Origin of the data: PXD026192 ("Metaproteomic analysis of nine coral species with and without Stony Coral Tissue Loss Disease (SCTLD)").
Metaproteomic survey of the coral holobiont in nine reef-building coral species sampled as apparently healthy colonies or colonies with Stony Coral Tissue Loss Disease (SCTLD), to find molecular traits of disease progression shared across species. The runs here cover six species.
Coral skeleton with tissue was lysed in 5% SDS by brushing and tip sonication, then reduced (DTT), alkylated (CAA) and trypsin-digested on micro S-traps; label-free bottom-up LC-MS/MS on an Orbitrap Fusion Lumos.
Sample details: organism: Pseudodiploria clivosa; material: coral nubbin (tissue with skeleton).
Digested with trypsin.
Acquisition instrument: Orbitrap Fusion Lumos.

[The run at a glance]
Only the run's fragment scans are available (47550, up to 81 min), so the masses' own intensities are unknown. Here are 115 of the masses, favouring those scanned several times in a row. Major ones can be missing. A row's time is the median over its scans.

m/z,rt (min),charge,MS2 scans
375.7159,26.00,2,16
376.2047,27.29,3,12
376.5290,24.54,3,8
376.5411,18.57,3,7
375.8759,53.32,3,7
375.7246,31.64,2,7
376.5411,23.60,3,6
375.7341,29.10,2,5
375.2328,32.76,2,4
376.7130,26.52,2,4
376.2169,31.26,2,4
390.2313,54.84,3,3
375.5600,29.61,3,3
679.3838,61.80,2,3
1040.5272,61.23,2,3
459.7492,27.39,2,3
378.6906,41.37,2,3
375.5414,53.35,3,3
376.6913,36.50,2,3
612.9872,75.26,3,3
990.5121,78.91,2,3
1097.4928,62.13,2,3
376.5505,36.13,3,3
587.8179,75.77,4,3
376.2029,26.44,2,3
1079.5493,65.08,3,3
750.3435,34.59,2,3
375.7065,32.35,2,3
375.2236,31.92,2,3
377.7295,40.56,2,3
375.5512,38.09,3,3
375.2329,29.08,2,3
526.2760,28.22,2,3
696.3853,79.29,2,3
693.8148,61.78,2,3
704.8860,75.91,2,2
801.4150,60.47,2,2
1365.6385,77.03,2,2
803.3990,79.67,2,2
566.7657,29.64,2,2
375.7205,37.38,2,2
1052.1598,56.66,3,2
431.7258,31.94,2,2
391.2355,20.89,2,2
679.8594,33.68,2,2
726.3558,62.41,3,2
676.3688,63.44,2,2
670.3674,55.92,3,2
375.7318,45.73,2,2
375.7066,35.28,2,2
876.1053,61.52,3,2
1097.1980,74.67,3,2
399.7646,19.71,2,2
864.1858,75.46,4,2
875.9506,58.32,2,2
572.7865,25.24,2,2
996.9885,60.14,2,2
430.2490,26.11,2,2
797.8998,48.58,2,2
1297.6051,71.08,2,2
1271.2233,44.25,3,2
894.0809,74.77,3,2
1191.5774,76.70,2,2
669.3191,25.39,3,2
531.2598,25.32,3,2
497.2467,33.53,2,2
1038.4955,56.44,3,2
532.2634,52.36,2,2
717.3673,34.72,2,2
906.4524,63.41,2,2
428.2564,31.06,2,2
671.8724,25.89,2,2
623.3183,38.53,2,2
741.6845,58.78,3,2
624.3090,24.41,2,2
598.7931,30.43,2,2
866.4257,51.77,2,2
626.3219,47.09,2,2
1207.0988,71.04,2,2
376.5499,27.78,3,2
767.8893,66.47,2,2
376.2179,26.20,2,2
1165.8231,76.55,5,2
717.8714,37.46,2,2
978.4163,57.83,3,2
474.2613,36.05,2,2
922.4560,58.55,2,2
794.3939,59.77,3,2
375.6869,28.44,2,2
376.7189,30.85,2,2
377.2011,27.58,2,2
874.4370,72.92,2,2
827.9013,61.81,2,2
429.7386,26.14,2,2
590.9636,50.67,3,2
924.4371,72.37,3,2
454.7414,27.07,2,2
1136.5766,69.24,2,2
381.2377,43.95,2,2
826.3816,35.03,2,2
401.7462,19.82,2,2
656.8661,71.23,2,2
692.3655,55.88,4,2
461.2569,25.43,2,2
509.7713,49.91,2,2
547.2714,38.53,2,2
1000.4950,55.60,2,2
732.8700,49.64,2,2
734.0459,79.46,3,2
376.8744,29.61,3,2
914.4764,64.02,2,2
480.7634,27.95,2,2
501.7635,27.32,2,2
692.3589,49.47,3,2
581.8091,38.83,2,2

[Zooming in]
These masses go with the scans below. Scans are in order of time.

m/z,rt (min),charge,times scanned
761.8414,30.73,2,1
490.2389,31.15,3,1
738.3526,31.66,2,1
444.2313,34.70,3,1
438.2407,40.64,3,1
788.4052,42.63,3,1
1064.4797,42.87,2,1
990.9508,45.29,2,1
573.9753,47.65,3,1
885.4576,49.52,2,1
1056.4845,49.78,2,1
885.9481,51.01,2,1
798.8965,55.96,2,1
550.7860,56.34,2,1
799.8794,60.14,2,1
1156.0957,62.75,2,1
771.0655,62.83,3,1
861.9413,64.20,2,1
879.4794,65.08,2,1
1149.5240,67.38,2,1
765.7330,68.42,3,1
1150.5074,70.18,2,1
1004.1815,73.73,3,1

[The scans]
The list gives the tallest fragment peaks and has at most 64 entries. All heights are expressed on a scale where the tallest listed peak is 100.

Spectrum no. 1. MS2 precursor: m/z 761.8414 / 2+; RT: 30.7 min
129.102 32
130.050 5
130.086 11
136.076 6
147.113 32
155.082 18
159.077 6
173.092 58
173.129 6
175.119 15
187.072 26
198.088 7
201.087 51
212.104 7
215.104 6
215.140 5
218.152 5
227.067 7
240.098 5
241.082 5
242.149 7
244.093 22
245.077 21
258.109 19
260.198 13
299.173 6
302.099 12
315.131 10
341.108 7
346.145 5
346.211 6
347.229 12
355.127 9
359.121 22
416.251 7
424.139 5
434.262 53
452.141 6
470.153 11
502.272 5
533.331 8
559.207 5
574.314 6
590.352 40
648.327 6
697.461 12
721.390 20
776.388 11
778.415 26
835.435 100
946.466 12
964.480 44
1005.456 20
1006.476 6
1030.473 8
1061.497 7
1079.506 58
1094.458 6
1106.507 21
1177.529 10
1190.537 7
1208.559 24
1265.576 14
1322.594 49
Call: unknown

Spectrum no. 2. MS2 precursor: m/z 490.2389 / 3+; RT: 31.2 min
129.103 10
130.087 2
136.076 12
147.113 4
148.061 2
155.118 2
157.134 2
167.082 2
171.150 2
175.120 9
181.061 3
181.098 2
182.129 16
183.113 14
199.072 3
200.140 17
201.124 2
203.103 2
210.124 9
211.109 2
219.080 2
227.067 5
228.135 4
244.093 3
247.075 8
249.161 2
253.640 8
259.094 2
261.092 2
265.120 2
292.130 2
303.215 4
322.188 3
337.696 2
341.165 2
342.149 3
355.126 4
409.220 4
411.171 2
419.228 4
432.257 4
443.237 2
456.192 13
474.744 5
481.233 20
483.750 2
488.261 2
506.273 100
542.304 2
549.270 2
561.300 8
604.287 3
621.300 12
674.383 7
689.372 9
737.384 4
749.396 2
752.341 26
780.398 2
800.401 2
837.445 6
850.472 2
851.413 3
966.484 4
Call: EDQQEYLEEKR via the M+2 peak
ID confidence: 0.90
Peaks accounted for: 136.076 is immonium Y, 175.120 is y1, 227.067 is b2-H2O, 303.215 is y2, 337.696 is y5^2, 355.126 is b3-H2O, 419.228 is y6^2, 432.257 is y3, 474.744 is y7-H2O^2, 483.750 is y7^2, 561.300 is y4, 674.383 is y5, 837.445 is y6, 966.484 is y7

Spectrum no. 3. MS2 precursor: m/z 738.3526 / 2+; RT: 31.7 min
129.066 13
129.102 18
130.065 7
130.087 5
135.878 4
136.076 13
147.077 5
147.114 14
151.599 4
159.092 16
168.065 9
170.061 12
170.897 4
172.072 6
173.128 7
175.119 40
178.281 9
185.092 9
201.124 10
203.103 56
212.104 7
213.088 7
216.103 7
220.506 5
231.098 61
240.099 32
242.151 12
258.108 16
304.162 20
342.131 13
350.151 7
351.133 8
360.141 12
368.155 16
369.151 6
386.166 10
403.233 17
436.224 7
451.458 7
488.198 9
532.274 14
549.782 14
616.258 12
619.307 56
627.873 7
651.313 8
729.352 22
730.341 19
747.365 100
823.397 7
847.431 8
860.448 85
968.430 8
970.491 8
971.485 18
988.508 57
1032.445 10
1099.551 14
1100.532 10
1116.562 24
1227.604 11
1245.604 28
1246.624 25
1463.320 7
Call: TEEQQIQSEVER
ID confidence: 0.99
Peaks accounted for: 175.119 is y1, 203.103 is a2, 213.088 is b2-H2O, 231.098 is b2, 240.099 is internal EQ-H2O, 242.151 is internal QI, 258.108 is internal EQ, 304.162 is y2, 342.131 is b3-H2O, 360.141 is b3, 368.155 is internal EQQ-H2O, 386.166 is internal EQQ, 403.233 is y3, 488.198 is b4, 532.274 is y4, 549.782 is y9-H2O^2, 616.258 is b5, 619.307 is y5, 730.341 is y6-NH3, 747.365 is y6, 860.448 is y7, 970.491 is y8-H2O, 971.485 is y8-NH3, 988.508 is y8, 1116.562 is y9, 1227.604 is y10-H2O, 1245.604 is y10

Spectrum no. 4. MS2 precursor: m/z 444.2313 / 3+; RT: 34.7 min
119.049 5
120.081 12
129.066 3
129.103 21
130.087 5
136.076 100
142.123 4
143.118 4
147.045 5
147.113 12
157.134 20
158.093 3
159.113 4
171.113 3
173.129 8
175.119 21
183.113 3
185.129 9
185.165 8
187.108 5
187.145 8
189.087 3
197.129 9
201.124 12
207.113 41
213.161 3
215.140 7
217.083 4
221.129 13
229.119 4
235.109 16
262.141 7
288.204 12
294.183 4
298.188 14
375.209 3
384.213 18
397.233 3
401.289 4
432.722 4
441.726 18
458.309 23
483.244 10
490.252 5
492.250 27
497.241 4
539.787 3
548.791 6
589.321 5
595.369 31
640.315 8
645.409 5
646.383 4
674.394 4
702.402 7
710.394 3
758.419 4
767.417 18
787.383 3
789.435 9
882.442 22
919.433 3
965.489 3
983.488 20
Call: YALTN[+0.9840]GDHGIIR
ID confidence: 0.99
Peaks accounted for: 136.076 is immonium Y, 143.118 is internal GI-CO, 157.134 is internal AL-CO, 158.093 is y1-NH3, 171.113 is internal GI, 175.119 is y1, 185.129 is internal AL, 187.145 is internal LT-CO, 189.087 is internal TN[+0.9840]-CO, 197.129 is internal LT-H2O, 207.113 is a2, 215.140 is internal LT, 217.083 is internal TN[+0.9840], 235.109 is b2, 288.204 is y2, 298.188 is y5^2, 375.209 is y7-H2O^2, 384.213 is y7^2, 401.289 is y3, 432.722 is y8-H2O^2, 441.726 is y8^2, 458.309 is y4, 483.244 is y9-H2O^2, 492.250 is y9^2, 539.787 is y10-H2O^2, 548.791 is y10^2, 595.369 is y5, 710.394 is y6, 767.417 is y7, 882.442 is y8, 965.489 is y9-H2O, 983.488 is y9

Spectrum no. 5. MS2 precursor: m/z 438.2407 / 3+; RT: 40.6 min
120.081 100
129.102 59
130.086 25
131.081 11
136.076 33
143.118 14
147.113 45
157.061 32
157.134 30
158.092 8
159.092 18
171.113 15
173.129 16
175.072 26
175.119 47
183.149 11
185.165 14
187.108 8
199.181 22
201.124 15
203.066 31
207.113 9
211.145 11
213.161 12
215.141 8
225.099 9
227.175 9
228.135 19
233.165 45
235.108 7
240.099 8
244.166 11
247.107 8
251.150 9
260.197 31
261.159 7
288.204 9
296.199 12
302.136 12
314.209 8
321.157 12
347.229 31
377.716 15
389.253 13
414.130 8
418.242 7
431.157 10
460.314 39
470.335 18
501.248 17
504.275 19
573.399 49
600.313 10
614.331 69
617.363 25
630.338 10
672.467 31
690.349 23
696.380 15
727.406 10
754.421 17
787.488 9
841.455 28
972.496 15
Call: LGGLMSHIDTIR
ID confidence: 0.99
Peaks accounted for: 143.118 is a2, 158.092 is y1-NH3, 171.113 is b2, 175.119 is y1, 228.135 is b3, 288.204 is y2, 377.716 is y6^2, 389.253 is y3, 504.275 is y4, 600.313 is y11^2, 617.363 is y5, 754.421 is y6, 841.455 is y7, 972.496 is y8

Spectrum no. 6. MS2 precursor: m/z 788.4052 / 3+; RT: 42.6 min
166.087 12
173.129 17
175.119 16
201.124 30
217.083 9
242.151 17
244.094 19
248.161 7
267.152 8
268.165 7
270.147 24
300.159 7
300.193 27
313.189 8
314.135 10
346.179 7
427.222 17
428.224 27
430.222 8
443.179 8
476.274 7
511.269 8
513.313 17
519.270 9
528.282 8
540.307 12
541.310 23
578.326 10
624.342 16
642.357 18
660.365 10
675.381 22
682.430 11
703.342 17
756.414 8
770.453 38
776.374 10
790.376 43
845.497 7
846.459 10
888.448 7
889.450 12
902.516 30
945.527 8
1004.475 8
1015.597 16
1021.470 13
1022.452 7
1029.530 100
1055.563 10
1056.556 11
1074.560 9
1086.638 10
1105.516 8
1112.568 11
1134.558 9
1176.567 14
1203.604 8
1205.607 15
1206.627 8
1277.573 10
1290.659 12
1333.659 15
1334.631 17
Call: KAGIAQLYGIAGDTN[+0.9840]VSGDQQQK
ID confidence: 0.90
Peaks accounted for: 682.430 is b7, 703.342 is y6, 790.376 is y7, 845.497 is b8, 889.450 is y8, 902.516 is b9, 1004.475 is y9, 1015.597 is b10, 1086.638 is b11, 1105.516 is y10, 1277.573 is y12

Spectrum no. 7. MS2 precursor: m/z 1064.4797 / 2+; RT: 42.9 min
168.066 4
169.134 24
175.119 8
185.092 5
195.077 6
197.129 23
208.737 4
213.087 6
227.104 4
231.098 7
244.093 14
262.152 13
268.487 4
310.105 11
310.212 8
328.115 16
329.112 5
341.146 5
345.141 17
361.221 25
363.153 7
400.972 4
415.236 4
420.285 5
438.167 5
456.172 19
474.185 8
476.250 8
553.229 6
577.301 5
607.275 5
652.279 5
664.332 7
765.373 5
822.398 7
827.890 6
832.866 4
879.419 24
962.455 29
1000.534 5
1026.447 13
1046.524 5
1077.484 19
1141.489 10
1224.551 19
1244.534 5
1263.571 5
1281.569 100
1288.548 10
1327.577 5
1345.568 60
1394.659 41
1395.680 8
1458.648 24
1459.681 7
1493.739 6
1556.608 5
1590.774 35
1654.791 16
Call: ETDQPVIGFDM[+15.9949]GGTSTDVSR
ID confidence: 0.99
Peaks accounted for: 175.119 is y1, 213.087 is b2-H2O, 231.098 is b2, 262.152 is y2, 310.212 is internal PVI, 328.115 is b3-H2O, 341.146 is internal DQP, 345.141 is internal TDQ, 361.221 is y3, 456.172 is b4-H2O, 474.185 is b4, 476.250 is y4, 553.229 is b5-H2O, 577.301 is y5, 664.332 is y6, 765.373 is y7, 822.398 is y8, 827.890 is y16^2, 879.419 is y9, 962.455 is y10-CH4SO, 1026.447 is y10, 1077.484 is y11-CH4SO, 1141.489 is y11, 1224.551 is y12-CH4SO, 1281.569 is y13-CH4SO, 1288.548 is y12, 1327.577 is y13-H2O, 1345.568 is y13, 1394.659 is y14-CH4SO, 1458.648 is y14, 1590.774 is y16-CH4SO, 1654.791 is y16

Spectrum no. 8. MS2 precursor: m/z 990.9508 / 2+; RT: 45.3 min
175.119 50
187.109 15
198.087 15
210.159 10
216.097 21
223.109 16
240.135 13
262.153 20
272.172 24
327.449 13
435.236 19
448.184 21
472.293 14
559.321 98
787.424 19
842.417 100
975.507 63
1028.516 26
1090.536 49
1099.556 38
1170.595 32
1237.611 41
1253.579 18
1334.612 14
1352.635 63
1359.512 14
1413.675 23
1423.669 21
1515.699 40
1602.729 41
Call: SVM[+15.9949]SM[+15.9949]DQAASVPYFYPR
ID confidence: 0.99
Peaks accounted for: 175.119 is y1, 187.109 is b2, 272.172 is y2, 435.236 is y3, 842.417 is y6, 1028.516 is y8, 1099.556 is y9, 1170.595 is y10, 1413.675 is y12

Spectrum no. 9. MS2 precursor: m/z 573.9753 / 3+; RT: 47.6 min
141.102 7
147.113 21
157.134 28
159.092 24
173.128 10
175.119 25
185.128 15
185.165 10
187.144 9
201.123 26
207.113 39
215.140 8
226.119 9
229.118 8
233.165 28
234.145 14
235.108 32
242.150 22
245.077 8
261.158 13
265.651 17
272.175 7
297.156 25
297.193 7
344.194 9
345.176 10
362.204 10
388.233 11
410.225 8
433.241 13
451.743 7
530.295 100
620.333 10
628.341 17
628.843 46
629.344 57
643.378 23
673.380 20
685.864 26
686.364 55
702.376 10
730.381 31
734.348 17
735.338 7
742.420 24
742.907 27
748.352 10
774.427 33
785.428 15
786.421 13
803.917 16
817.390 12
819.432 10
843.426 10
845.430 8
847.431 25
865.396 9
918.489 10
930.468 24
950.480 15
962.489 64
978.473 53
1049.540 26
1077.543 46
Call: LFSDRDLMVLPAQSK
ID confidence: 0.99
Peaks accounted for: 147.113 is y1, 233.165 is a2, 234.145 is y2, 261.158 is b2, 265.651 is y5^2, 297.156 is internal PAQ, 344.194 is y3-H2O, 345.176 is y3-NH3, 362.204 is y3, 433.241 is y4, 530.295 is y5, 643.378 is y6, 730.381 is y13^2, 734.348 is b6, 803.917 is y14^2, 819.432 is a7, 847.431 is b7, 950.480 is a8, 978.473 is b8, 1049.540 is a9, 1077.543 is b9

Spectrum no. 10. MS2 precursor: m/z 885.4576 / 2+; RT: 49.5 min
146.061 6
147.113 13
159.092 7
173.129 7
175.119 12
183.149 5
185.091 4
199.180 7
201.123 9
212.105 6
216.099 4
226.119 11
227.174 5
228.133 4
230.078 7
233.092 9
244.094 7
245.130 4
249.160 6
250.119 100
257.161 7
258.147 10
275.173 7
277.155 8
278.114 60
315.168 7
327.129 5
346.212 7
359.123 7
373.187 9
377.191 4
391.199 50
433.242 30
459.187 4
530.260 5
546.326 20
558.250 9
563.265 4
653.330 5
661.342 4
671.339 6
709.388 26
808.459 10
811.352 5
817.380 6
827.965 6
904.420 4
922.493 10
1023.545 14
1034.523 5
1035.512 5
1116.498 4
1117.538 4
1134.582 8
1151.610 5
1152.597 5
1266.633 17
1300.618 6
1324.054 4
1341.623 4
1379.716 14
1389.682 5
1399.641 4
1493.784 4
Call: NYILDQTNVYLSAQK
ID confidence: 0.99
Peaks accounted for: 147.113 is y1, 173.129 is internal LS-CO, 199.180 is internal IL-CO, 201.123 is internal LS, 216.099 is internal TN, 227.174 is internal IL, 244.094 is internal DQ, 249.160 is internal YI-CO, 250.119 is a2, 257.161 is y2-H2O, 258.147 is y2-NH3, 275.173 is y2, 277.155 is internal YI, 278.114 is b2, 315.168 is internal TNV, 346.212 is y3, 373.187 is b3-H2O, 391.199 is b3, 433.242 is y4, 459.187 is internal DQTN, 546.326 is y5, 709.388 is y6, 808.459 is y7, 922.493 is y8, 1023.545 is y9, 1134.582 is y10-NH3, 1151.610 is y10, 1266.633 is y11, 1379.716 is y12

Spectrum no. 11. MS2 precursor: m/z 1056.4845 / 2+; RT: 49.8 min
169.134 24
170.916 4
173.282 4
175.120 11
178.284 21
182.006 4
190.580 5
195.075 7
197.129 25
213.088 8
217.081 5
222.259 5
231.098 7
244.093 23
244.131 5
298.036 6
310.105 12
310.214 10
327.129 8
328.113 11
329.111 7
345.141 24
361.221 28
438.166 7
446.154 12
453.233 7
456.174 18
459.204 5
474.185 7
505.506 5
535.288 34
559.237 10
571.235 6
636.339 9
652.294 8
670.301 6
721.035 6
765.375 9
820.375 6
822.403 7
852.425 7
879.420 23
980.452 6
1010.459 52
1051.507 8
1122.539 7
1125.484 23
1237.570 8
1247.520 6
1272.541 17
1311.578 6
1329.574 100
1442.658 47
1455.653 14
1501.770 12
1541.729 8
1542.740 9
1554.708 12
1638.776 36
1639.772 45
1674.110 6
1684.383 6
Against scan 7, this peptide measures about 15.99 Da lighter. The peaks in common include scan 7's b2, b4, y1, y3, y7, y8 and y9. Moved by the same mass: that scan's y10 to 1010.459, y11 to 1125.484, y12 to 1272.541, y13 to 1329.574, y14 to 1442.658.
Call: ETDQPVIGFDMGGTSTDVSR
ID confidence: 0.99
Peaks accounted for: 169.134 is internal PV-CO, 175.120 is y1, 197.129 is internal PV, 213.088 is b2-H2O, 217.081 is internal TD, 231.098 is b2, 244.093 is internal DQ, 310.214 is internal PVI, 327.129 is internal TDQ-H2O, 328.113 is b3-H2O, 345.141 is internal TDQ, 361.221 is y3, 456.174 is b4-H2O, 474.185 is b4, 571.235 is b5, 652.294 is b6-H2O, 670.301 is b6, 765.375 is y7, 822.403 is y8, 879.420 is y9, 1010.459 is y10, 1125.484 is y11, 1272.541 is y12, 1311.578 is y13-H2O, 1329.574 is y13, 1442.658 is y14, 1541.729 is y15, 1542.740 is y15 13C, 1638.776 is y16, 1639.772 is y16 13C

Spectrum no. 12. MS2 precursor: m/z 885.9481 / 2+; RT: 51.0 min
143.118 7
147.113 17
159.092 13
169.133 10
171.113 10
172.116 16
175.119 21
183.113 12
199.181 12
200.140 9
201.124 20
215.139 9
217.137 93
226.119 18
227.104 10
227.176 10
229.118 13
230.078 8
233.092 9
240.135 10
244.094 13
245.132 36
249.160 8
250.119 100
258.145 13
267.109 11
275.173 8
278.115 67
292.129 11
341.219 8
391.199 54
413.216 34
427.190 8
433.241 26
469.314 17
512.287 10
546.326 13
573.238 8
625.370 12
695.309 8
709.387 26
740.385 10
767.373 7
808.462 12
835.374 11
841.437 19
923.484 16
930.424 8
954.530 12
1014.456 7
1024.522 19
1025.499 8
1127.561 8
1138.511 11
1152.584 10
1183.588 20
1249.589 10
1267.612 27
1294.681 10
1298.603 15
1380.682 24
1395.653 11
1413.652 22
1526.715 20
Compared with scan 10, the neutral mass is about 0.98 Da heavier. Recurring here: that scan's b2, b3, y1, y2, y4, y5, y6 and y7. Shifted by that mass: scan 10's y8 to 923.484, y9 to 1024.522, y10 to 1152.584, y11 to 1267.612, y12 to 1380.682.
Call: NYILDQTN[+0.9840]VYLSAQK
ID confidence: 0.99
Peaks accounted for: 147.113 is y1, 250.119 is a2, 258.145 is y2-NH3, 275.173 is y2, 278.115 is b2, 391.199 is b3, 433.241 is y4, 546.326 is y5, 709.387 is y6, 808.462 is y7, 923.484 is y8, 1024.522 is y9, 1152.584 is y10, 1249.589 is y11-H2O, 1267.612 is y11, 1380.682 is y12

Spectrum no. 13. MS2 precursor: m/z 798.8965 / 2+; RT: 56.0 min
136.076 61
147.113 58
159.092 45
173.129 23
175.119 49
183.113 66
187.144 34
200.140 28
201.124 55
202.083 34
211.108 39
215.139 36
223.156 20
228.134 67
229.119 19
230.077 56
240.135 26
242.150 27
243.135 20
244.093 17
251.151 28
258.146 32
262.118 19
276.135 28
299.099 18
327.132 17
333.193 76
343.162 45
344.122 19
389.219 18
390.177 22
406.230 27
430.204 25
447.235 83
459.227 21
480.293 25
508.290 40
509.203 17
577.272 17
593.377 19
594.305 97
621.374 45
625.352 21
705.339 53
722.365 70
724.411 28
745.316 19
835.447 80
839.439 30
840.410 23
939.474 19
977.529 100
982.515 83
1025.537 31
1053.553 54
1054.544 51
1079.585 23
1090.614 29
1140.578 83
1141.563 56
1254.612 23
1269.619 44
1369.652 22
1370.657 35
Call: LNDNSAFLQFNWK
ID confidence: 0.99
Peaks accounted for: 147.113 is y1, 159.092 is immonium W, 200.140 is a2, 202.083 is internal NS, 211.108 is b2-NH3, 228.134 is b2, 230.077 is internal ND, 242.150 is internal LQ, 262.118 is internal FN, 276.135 is internal QF, 333.193 is y2, 343.162 is b3, 344.122 is internal NDN, 389.219 is internal FLQ, 390.177 is internal QFN, 430.204 is y3-NH3, 447.235 is y3, 577.272 is y4-NH3, 594.305 is y4, 705.339 is y5-NH3, 722.365 is y5, 745.316 is b7-NH3, 835.447 is y6, 982.515 is y7, 1053.553 is y8, 1140.578 is y9, 1369.652 is y11, 1370.657 is y11 13C

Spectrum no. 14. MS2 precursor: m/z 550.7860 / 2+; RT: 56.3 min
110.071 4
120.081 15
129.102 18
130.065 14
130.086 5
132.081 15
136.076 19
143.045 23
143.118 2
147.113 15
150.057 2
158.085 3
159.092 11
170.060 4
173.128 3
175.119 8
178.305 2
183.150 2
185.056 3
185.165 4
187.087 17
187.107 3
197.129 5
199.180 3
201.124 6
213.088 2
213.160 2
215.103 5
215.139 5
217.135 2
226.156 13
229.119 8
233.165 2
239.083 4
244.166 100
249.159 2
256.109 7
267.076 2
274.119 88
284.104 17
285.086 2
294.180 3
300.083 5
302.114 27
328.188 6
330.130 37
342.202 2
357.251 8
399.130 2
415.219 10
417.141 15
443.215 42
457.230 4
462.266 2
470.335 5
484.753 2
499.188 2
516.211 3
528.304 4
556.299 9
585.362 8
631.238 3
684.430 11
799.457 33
Call: DWN[+0.9840]VDLIPK
ID confidence: 0.99
Peaks accounted for: 129.102 is y1-H2O, 130.086 is y1-NH3, 147.113 is y1, 159.092 is immonium W, 187.107 is internal N[+0.9840]V-CO, 201.124 is internal DL-CO, 215.103 is internal N[+0.9840]V, 226.156 is y2-H2O, 229.119 is internal DL, 244.166 is y2, 274.119 is a2, 284.104 is b2-H2O, 302.114 is b2, 328.188 is internal VDL, 330.130 is internal N[+0.9840]VD, 342.202 is internal DLI, 357.251 is y3, 399.130 is b3-H2O, 417.141 is b3, 443.215 is internal N[+0.9840]VDL, 470.335 is y4, 499.188 is b4-NH3, 516.211 is b4, 585.362 is y5, 631.238 is b5, 684.430 is y6, 799.457 is y7

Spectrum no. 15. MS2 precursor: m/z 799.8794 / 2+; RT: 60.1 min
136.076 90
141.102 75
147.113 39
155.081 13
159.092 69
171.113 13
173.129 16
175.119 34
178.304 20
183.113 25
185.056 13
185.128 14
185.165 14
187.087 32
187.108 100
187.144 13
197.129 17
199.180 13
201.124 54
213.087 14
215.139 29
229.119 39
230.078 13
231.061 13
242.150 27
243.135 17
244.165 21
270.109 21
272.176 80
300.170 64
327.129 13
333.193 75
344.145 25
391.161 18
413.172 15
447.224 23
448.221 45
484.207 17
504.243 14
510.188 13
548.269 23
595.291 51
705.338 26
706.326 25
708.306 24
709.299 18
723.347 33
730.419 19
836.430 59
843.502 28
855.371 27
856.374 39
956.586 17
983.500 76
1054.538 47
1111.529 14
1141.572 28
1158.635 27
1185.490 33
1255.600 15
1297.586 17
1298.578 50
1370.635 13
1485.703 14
Call: LN[+0.9840]DNSAFLQFN[+0.9840]WK
ID confidence: 0.95
Peaks accounted for: 147.113 is y1, 159.092 is immonium W, 201.124 is a2, 229.119 is b2, 333.193 is y2, 344.145 is b3, 391.161 is internal QFN[+0.9840], 448.221 is y3, 504.243 is internal LQFN[+0.9840], 595.291 is y4, 706.326 is y5-NH3, 723.347 is y5, 836.430 is y6, 983.500 is y7, 1054.538 is y8, 1141.572 is y9, 1255.600 is y10, 1370.635 is y11

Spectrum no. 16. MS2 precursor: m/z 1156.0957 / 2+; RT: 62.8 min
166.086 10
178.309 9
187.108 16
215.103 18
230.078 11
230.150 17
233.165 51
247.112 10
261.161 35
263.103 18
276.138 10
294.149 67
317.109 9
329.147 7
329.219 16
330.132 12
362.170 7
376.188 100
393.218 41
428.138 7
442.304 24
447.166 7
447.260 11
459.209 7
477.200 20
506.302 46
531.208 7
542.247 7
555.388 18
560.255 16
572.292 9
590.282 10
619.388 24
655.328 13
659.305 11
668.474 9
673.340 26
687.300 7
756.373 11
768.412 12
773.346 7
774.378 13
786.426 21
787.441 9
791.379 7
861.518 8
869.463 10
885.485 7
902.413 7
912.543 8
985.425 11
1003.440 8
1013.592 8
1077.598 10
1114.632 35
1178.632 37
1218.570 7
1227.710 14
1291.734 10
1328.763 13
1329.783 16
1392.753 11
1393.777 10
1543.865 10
Call: IFDVDNSQTITTDELLLVM[+15.9949]K
ID confidence: 0.99
Peaks accounted for: 187.108 is internal DV-CO, 215.103 is internal DV, 230.078 is internal DN, 230.150 is y2-CH4SO, 233.165 is a2, 247.112 is internal VM[+15.9949], 261.161 is b2, 263.103 is internal FD, 276.138 is y2-H2O, 294.149 is y2, 317.109 is internal DNS, 329.147 is internal VDN, 329.219 is y3-CH4SO, 330.132 is internal DVD, 362.170 is internal FDV, 376.188 is b3, 393.218 is y3, 442.304 is y4-CH4SO, 459.209 is internal TDEL, 477.200 is internal FDVD, 506.302 is y4, 555.388 is y5-CH4SO, 590.282 is b5, 619.388 is y5, 668.474 is y6-CH4SO, 687.300 is b6-NH3, 773.346 is b7-H2O, 861.518 is y7, 912.543 is y8-CH4SO, 1003.440 is b9-NH3, 1013.592 is y9-CH4SO, 1077.598 is y9, 1114.632 is y10-CH4SO, 1178.632 is y10, 1291.734 is y11, 1328.763 is y12-CH4SO, 1392.753 is y12, 1543.865 is y14-CH4SO

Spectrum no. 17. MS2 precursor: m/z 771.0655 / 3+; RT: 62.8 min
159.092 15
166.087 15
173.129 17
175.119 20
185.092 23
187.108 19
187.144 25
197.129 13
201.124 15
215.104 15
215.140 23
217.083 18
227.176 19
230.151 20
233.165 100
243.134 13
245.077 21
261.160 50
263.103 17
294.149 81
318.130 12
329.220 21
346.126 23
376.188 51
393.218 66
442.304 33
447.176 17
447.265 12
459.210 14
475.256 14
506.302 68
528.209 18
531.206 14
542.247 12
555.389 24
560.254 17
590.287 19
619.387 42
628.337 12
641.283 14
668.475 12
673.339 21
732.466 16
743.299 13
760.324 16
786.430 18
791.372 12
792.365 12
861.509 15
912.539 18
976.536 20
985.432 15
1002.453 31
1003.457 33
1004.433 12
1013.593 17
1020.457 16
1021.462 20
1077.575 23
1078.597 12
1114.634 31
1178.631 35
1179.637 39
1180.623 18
The same neutral mass as scan 16, in a different charge state and at about the same time. Recurring here: scan 16's b5, y2, y3, y4, y5, y7, y9 and y10.
Call: IFDVDNSQTITTDELLLVM[+15.9949]K
ID confidence: 0.99
Peaks accounted for: 187.108 is internal DV-CO, 187.144 is internal TI-CO, 197.129 is internal TI-H2O, 215.104 is internal DV, 215.140 is internal TI, 217.083 is internal TD, 227.176 is internal LL, 230.151 is y2-CH4SO, 233.165 is a2, 243.134 is internal EL, 245.077 is internal DE, 261.160 is b2, 263.103 is internal FD, 294.149 is y2, 318.130 is internal TTD, 329.220 is y3-CH4SO, 346.126 is internal TDE, 376.188 is b3, 393.218 is y3, 442.304 is y4-CH4SO, 447.176 is internal TTDE, 459.210 is internal TDEL, 475.256 is b4, 506.302 is y4, 555.389 is y5-CH4SO, 590.287 is b5, 619.387 is y5, 668.475 is y6-CH4SO, 732.466 is y6, 791.372 is b7, 861.509 is y7, 912.539 is y8-CH4SO, 976.536 is y8, 1002.453 is b9-H2O, 1003.457 is b9-H2O 13C, 1013.593 is y9-CH4SO, 1020.457 is b9, 1021.462 is b9 13C, 1077.575 is y9, 1114.634 is y10-CH4SO, 1178.631 is y10, 1179.637 is y10 13C

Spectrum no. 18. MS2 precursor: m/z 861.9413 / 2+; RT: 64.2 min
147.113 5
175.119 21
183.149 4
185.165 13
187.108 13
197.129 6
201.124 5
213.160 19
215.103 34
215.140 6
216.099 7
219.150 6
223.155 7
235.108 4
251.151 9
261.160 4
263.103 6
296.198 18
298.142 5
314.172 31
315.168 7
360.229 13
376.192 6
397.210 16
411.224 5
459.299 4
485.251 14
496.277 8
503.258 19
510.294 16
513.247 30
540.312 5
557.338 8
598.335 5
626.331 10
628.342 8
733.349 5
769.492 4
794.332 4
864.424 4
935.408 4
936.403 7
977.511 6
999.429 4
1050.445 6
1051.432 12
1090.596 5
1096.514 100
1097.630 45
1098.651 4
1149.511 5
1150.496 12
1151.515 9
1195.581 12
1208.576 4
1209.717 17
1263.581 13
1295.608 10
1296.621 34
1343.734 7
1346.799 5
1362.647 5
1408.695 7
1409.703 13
Call: DVVITVPSFFN[+0.9840]QAER
ID confidence: 0.95
Peaks accounted for: 175.119 is y1, 185.165 is internal VI-CO, 187.108 is a2, 197.129 is internal VP, 201.124 is internal TV, 213.160 is internal VI, 215.103 is b2, 215.140 is internal IT, 235.108 is internal SF, 263.103 is internal FN[+0.9840], 314.172 is b3, 485.251 is y4-H2O, 503.258 is y4, 510.294 is b5-H2O, 1096.514 is y9, 1195.581 is y10, 1296.621 is y11, 1409.703 is y12

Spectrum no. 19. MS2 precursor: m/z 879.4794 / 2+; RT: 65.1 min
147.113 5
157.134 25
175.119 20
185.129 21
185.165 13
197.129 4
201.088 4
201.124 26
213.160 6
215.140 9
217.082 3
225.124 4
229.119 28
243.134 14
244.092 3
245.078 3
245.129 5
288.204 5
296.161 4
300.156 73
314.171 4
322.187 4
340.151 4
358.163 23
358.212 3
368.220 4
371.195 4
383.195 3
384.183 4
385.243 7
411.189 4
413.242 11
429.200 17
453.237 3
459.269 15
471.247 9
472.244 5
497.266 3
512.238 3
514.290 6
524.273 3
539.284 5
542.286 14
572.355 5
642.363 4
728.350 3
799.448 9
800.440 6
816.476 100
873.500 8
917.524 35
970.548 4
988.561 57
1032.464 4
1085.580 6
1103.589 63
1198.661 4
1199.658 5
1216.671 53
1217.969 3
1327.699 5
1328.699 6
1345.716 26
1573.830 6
Call: no peptide assigned

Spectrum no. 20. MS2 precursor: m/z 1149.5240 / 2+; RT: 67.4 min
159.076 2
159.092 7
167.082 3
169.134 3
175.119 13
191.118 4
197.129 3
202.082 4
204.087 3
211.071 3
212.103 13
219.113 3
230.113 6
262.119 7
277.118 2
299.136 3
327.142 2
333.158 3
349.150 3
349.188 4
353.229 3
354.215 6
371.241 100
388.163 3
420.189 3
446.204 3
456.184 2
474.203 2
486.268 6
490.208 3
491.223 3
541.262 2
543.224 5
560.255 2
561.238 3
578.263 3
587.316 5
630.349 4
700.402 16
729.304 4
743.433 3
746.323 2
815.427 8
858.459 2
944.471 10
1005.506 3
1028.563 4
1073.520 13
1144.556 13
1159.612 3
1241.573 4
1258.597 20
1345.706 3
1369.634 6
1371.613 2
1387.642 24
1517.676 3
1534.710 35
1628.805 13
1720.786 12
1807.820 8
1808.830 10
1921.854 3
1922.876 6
Call: ASAFNSWFENAEEDLTDPVR
ID confidence: 0.99
Peaks accounted for: 159.076 is b2, 159.092 is immonium W, 169.134 is internal PV-CO, 175.119 is y1, 191.118 is internal AF-CO, 197.129 is internal PV, 202.082 is internal NS, 212.103 is b3-H2O, 219.113 is internal AF, 230.113 is b3, 262.119 is internal FN, 277.118 is internal FE, 333.158 is internal AFN, 349.150 is internal FNS, 353.229 is y3-H2O, 354.215 is y3-NH3, 371.241 is y3, 388.163 is internal NSW, 420.189 is internal SAFN, 474.203 is b5-NH3, 486.268 is y4, 491.223 is b5, 560.255 is b6-H2O, 561.238 is b6-NH3, 578.263 is b6, 587.316 is y5, 700.402 is y6, 746.323 is b7-H2O, 815.427 is y7, 944.471 is y8, 1073.520 is y9, 1144.556 is y10, 1241.573 is y11-NH3, 1258.597 is y11, 1369.634 is y12-H2O, 1387.642 is y12, 1517.676 is y13-NH3, 1534.710 is y13, 1720.786 is y14, 1807.820 is y15, 1808.830 is y15 13C, 1921.854 is y16

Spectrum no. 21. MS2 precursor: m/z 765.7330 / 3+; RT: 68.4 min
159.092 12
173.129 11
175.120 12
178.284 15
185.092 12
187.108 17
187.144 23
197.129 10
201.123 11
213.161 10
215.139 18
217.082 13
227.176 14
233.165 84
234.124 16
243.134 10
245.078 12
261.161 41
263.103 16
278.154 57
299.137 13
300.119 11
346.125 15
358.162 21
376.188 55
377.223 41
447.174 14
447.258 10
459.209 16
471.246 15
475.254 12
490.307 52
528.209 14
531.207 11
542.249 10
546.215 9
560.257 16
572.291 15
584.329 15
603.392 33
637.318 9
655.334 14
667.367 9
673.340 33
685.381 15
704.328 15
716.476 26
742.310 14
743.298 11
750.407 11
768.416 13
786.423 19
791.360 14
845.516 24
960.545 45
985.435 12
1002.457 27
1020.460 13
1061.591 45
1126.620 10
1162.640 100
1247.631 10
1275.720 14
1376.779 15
Relative to scan 17, the neutral mass is about 16.00 Da lighter. Shared peaks include scan 17's b2, b3, b4, b7 and b9. Moved by the same mass: that scan's y2 to 278.154, y3 to 377.223, y4 to 490.307, y5 to 603.392, y6 to 716.476.
Call: IFDVDNSQTITTDELLLVMK
ID confidence: 0.99
Peaks accounted for: 187.144 is internal TI-CO, 197.129 is internal TI-H2O, 213.161 is internal LV, 215.139 is internal TI, 217.082 is internal TD, 227.176 is internal LL, 233.165 is a2, 243.134 is internal EL, 245.078 is internal DE, 261.161 is b2, 263.103 is internal FD, 278.154 is y2, 346.125 is internal TDE, 358.162 is internal DEL, 376.188 is b3, 377.223 is y3, 447.174 is internal TTDE, 447.258 is a4, 459.209 is internal TDEL, 471.246 is internal DELL, 475.254 is b4, 490.307 is y4, 603.392 is y5, 704.328 is b6, 716.476 is y6, 791.360 is b7, 845.516 is y7, 960.545 is y8, 1002.457 is b9-H2O, 1020.460 is b9, 1061.591 is y9, 1162.640 is y10, 1275.720 is y11, 1376.779 is y12

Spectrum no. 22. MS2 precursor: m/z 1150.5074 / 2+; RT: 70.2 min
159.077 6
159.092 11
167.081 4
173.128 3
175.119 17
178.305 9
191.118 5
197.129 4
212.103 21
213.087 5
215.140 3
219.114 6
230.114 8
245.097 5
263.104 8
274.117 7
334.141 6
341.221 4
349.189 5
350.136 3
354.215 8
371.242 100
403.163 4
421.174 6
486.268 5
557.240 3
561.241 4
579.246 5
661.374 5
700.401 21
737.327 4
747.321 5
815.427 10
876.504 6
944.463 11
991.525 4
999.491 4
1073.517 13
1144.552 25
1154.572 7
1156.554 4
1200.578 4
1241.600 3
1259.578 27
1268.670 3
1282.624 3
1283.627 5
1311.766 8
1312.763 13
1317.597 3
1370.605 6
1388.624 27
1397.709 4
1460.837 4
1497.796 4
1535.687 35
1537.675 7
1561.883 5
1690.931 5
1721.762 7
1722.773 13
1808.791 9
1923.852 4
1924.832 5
Relative to scan 20, the neutral mass is about 1.97 Da heavier. Recurring here: that scan's y1, y3, y4, y6, y7, y8, y9 and y10.
Call: ASAFN[+0.9840]SWFEN[+0.9840]AEEDLTDPVR
ID confidence: 0.98
Peaks accounted for: 159.077 is b2, 159.092 is immonium W, 175.119 is y1, 191.118 is internal AF-CO, 197.129 is internal PV, 212.103 is b3-H2O, 213.087 is internal DP, 215.140 is internal LT, 219.114 is internal AF, 230.114 is b3, 263.104 is internal FN[+0.9840], 274.117 is internal SW, 334.141 is internal AFN[+0.9840], 350.136 is internal FN[+0.9840]S, 354.215 is y3-NH3, 371.242 is y3, 421.174 is internal SAFN[+0.9840], 486.268 is y4, 579.246 is b6, 700.401 is y6, 815.427 is y7, 944.463 is y8, 1073.517 is y9, 1144.552 is y10, 1259.578 is y11, 1370.605 is y12-H2O, 1388.624 is y12, 1535.687 is y13, 1721.762 is y14, 1722.773 is y14 13C, 1808.791 is y15

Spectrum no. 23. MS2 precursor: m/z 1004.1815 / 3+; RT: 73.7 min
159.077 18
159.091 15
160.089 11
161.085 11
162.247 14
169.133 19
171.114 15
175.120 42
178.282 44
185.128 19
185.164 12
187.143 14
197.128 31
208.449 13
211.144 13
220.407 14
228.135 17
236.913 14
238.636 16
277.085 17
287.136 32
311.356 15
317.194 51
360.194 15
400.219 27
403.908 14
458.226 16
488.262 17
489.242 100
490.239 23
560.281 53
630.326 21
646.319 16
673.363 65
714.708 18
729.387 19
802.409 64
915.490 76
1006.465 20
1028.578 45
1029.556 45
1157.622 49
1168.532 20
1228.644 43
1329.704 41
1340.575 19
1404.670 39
Call: IASGAPVYQAAVM[+15.9949]EYLTAEILELAGN[+0.9840]AAR via the M+1 peak
ID confidence: 0.90
Peaks accounted for: 159.077 is internal AS, 169.133 is internal PV-CO, 171.114 is internal AV, 175.120 is y1, 185.128 is b2, 197.128 is internal PV, 277.085 is internal M[+15.9949]E, 287.136 is internal ASGA, 317.194 is y3, 360.194 is internal PVY, 400.219 is b5, 489.242 is y5, 560.281 is y6, 630.326 is internal PVYQAA, 673.363 is y7, 802.409 is y8, 915.490 is y9, 1028.578 is y10, 1157.622 is y11, 1228.644 is y12, 1329.704 is y13, 1404.670 is b14

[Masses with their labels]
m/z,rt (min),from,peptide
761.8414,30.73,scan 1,unlabelled
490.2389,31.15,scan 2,EDQQEYLEEKR via the M+2 peak
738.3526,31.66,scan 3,TEEQQIQSEVER
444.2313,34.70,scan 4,YALTN[+0.9840]GDHGIIR
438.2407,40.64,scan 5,LGGLMSHIDTIR
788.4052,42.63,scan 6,KAGIAQLYGIAGDTN[+0.9840]VSGDQQQK
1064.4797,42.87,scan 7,ETDQPVIGFDM[+15.9949]GGTSTDVSR
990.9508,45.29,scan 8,SVM[+15.9949]SM[+15.9949]DQAASVPYFYPR
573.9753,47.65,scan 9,LFSDRDLMVLPAQSK
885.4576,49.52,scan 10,NYILDQTNVYLSAQK
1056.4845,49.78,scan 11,ETDQPVIGFDMGGTSTDVSR
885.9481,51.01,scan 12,NYILDQTN[+0.9840]VYLSAQK
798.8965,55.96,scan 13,LNDNSAFLQFNWK
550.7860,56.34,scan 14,DWN[+0.9840]VDLIPK
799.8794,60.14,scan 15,LN[+0.9840]DNSAFLQFN[+0.9840]WK
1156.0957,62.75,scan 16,IFDVDNSQTITTDELLLVM[+15.9949]K
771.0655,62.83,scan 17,IFDVDNSQTITTDELLLVM[+15.9949]K
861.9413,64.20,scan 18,DVVITVPSFFN[+0.9840]QAER
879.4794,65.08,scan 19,unlabelled
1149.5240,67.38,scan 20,ASAFNSWFENAEEDLTDPVR
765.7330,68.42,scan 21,IFDVDNSQTITTDELLLVMK
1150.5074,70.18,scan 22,ASAFN[+0.9840]SWFEN[+0.9840]AEEDLTDPVR
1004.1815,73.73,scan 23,IASGAPVYQAAVM[+15.9949]EYLTAEILELAGN[+0.9840]AAR via the M+1 peak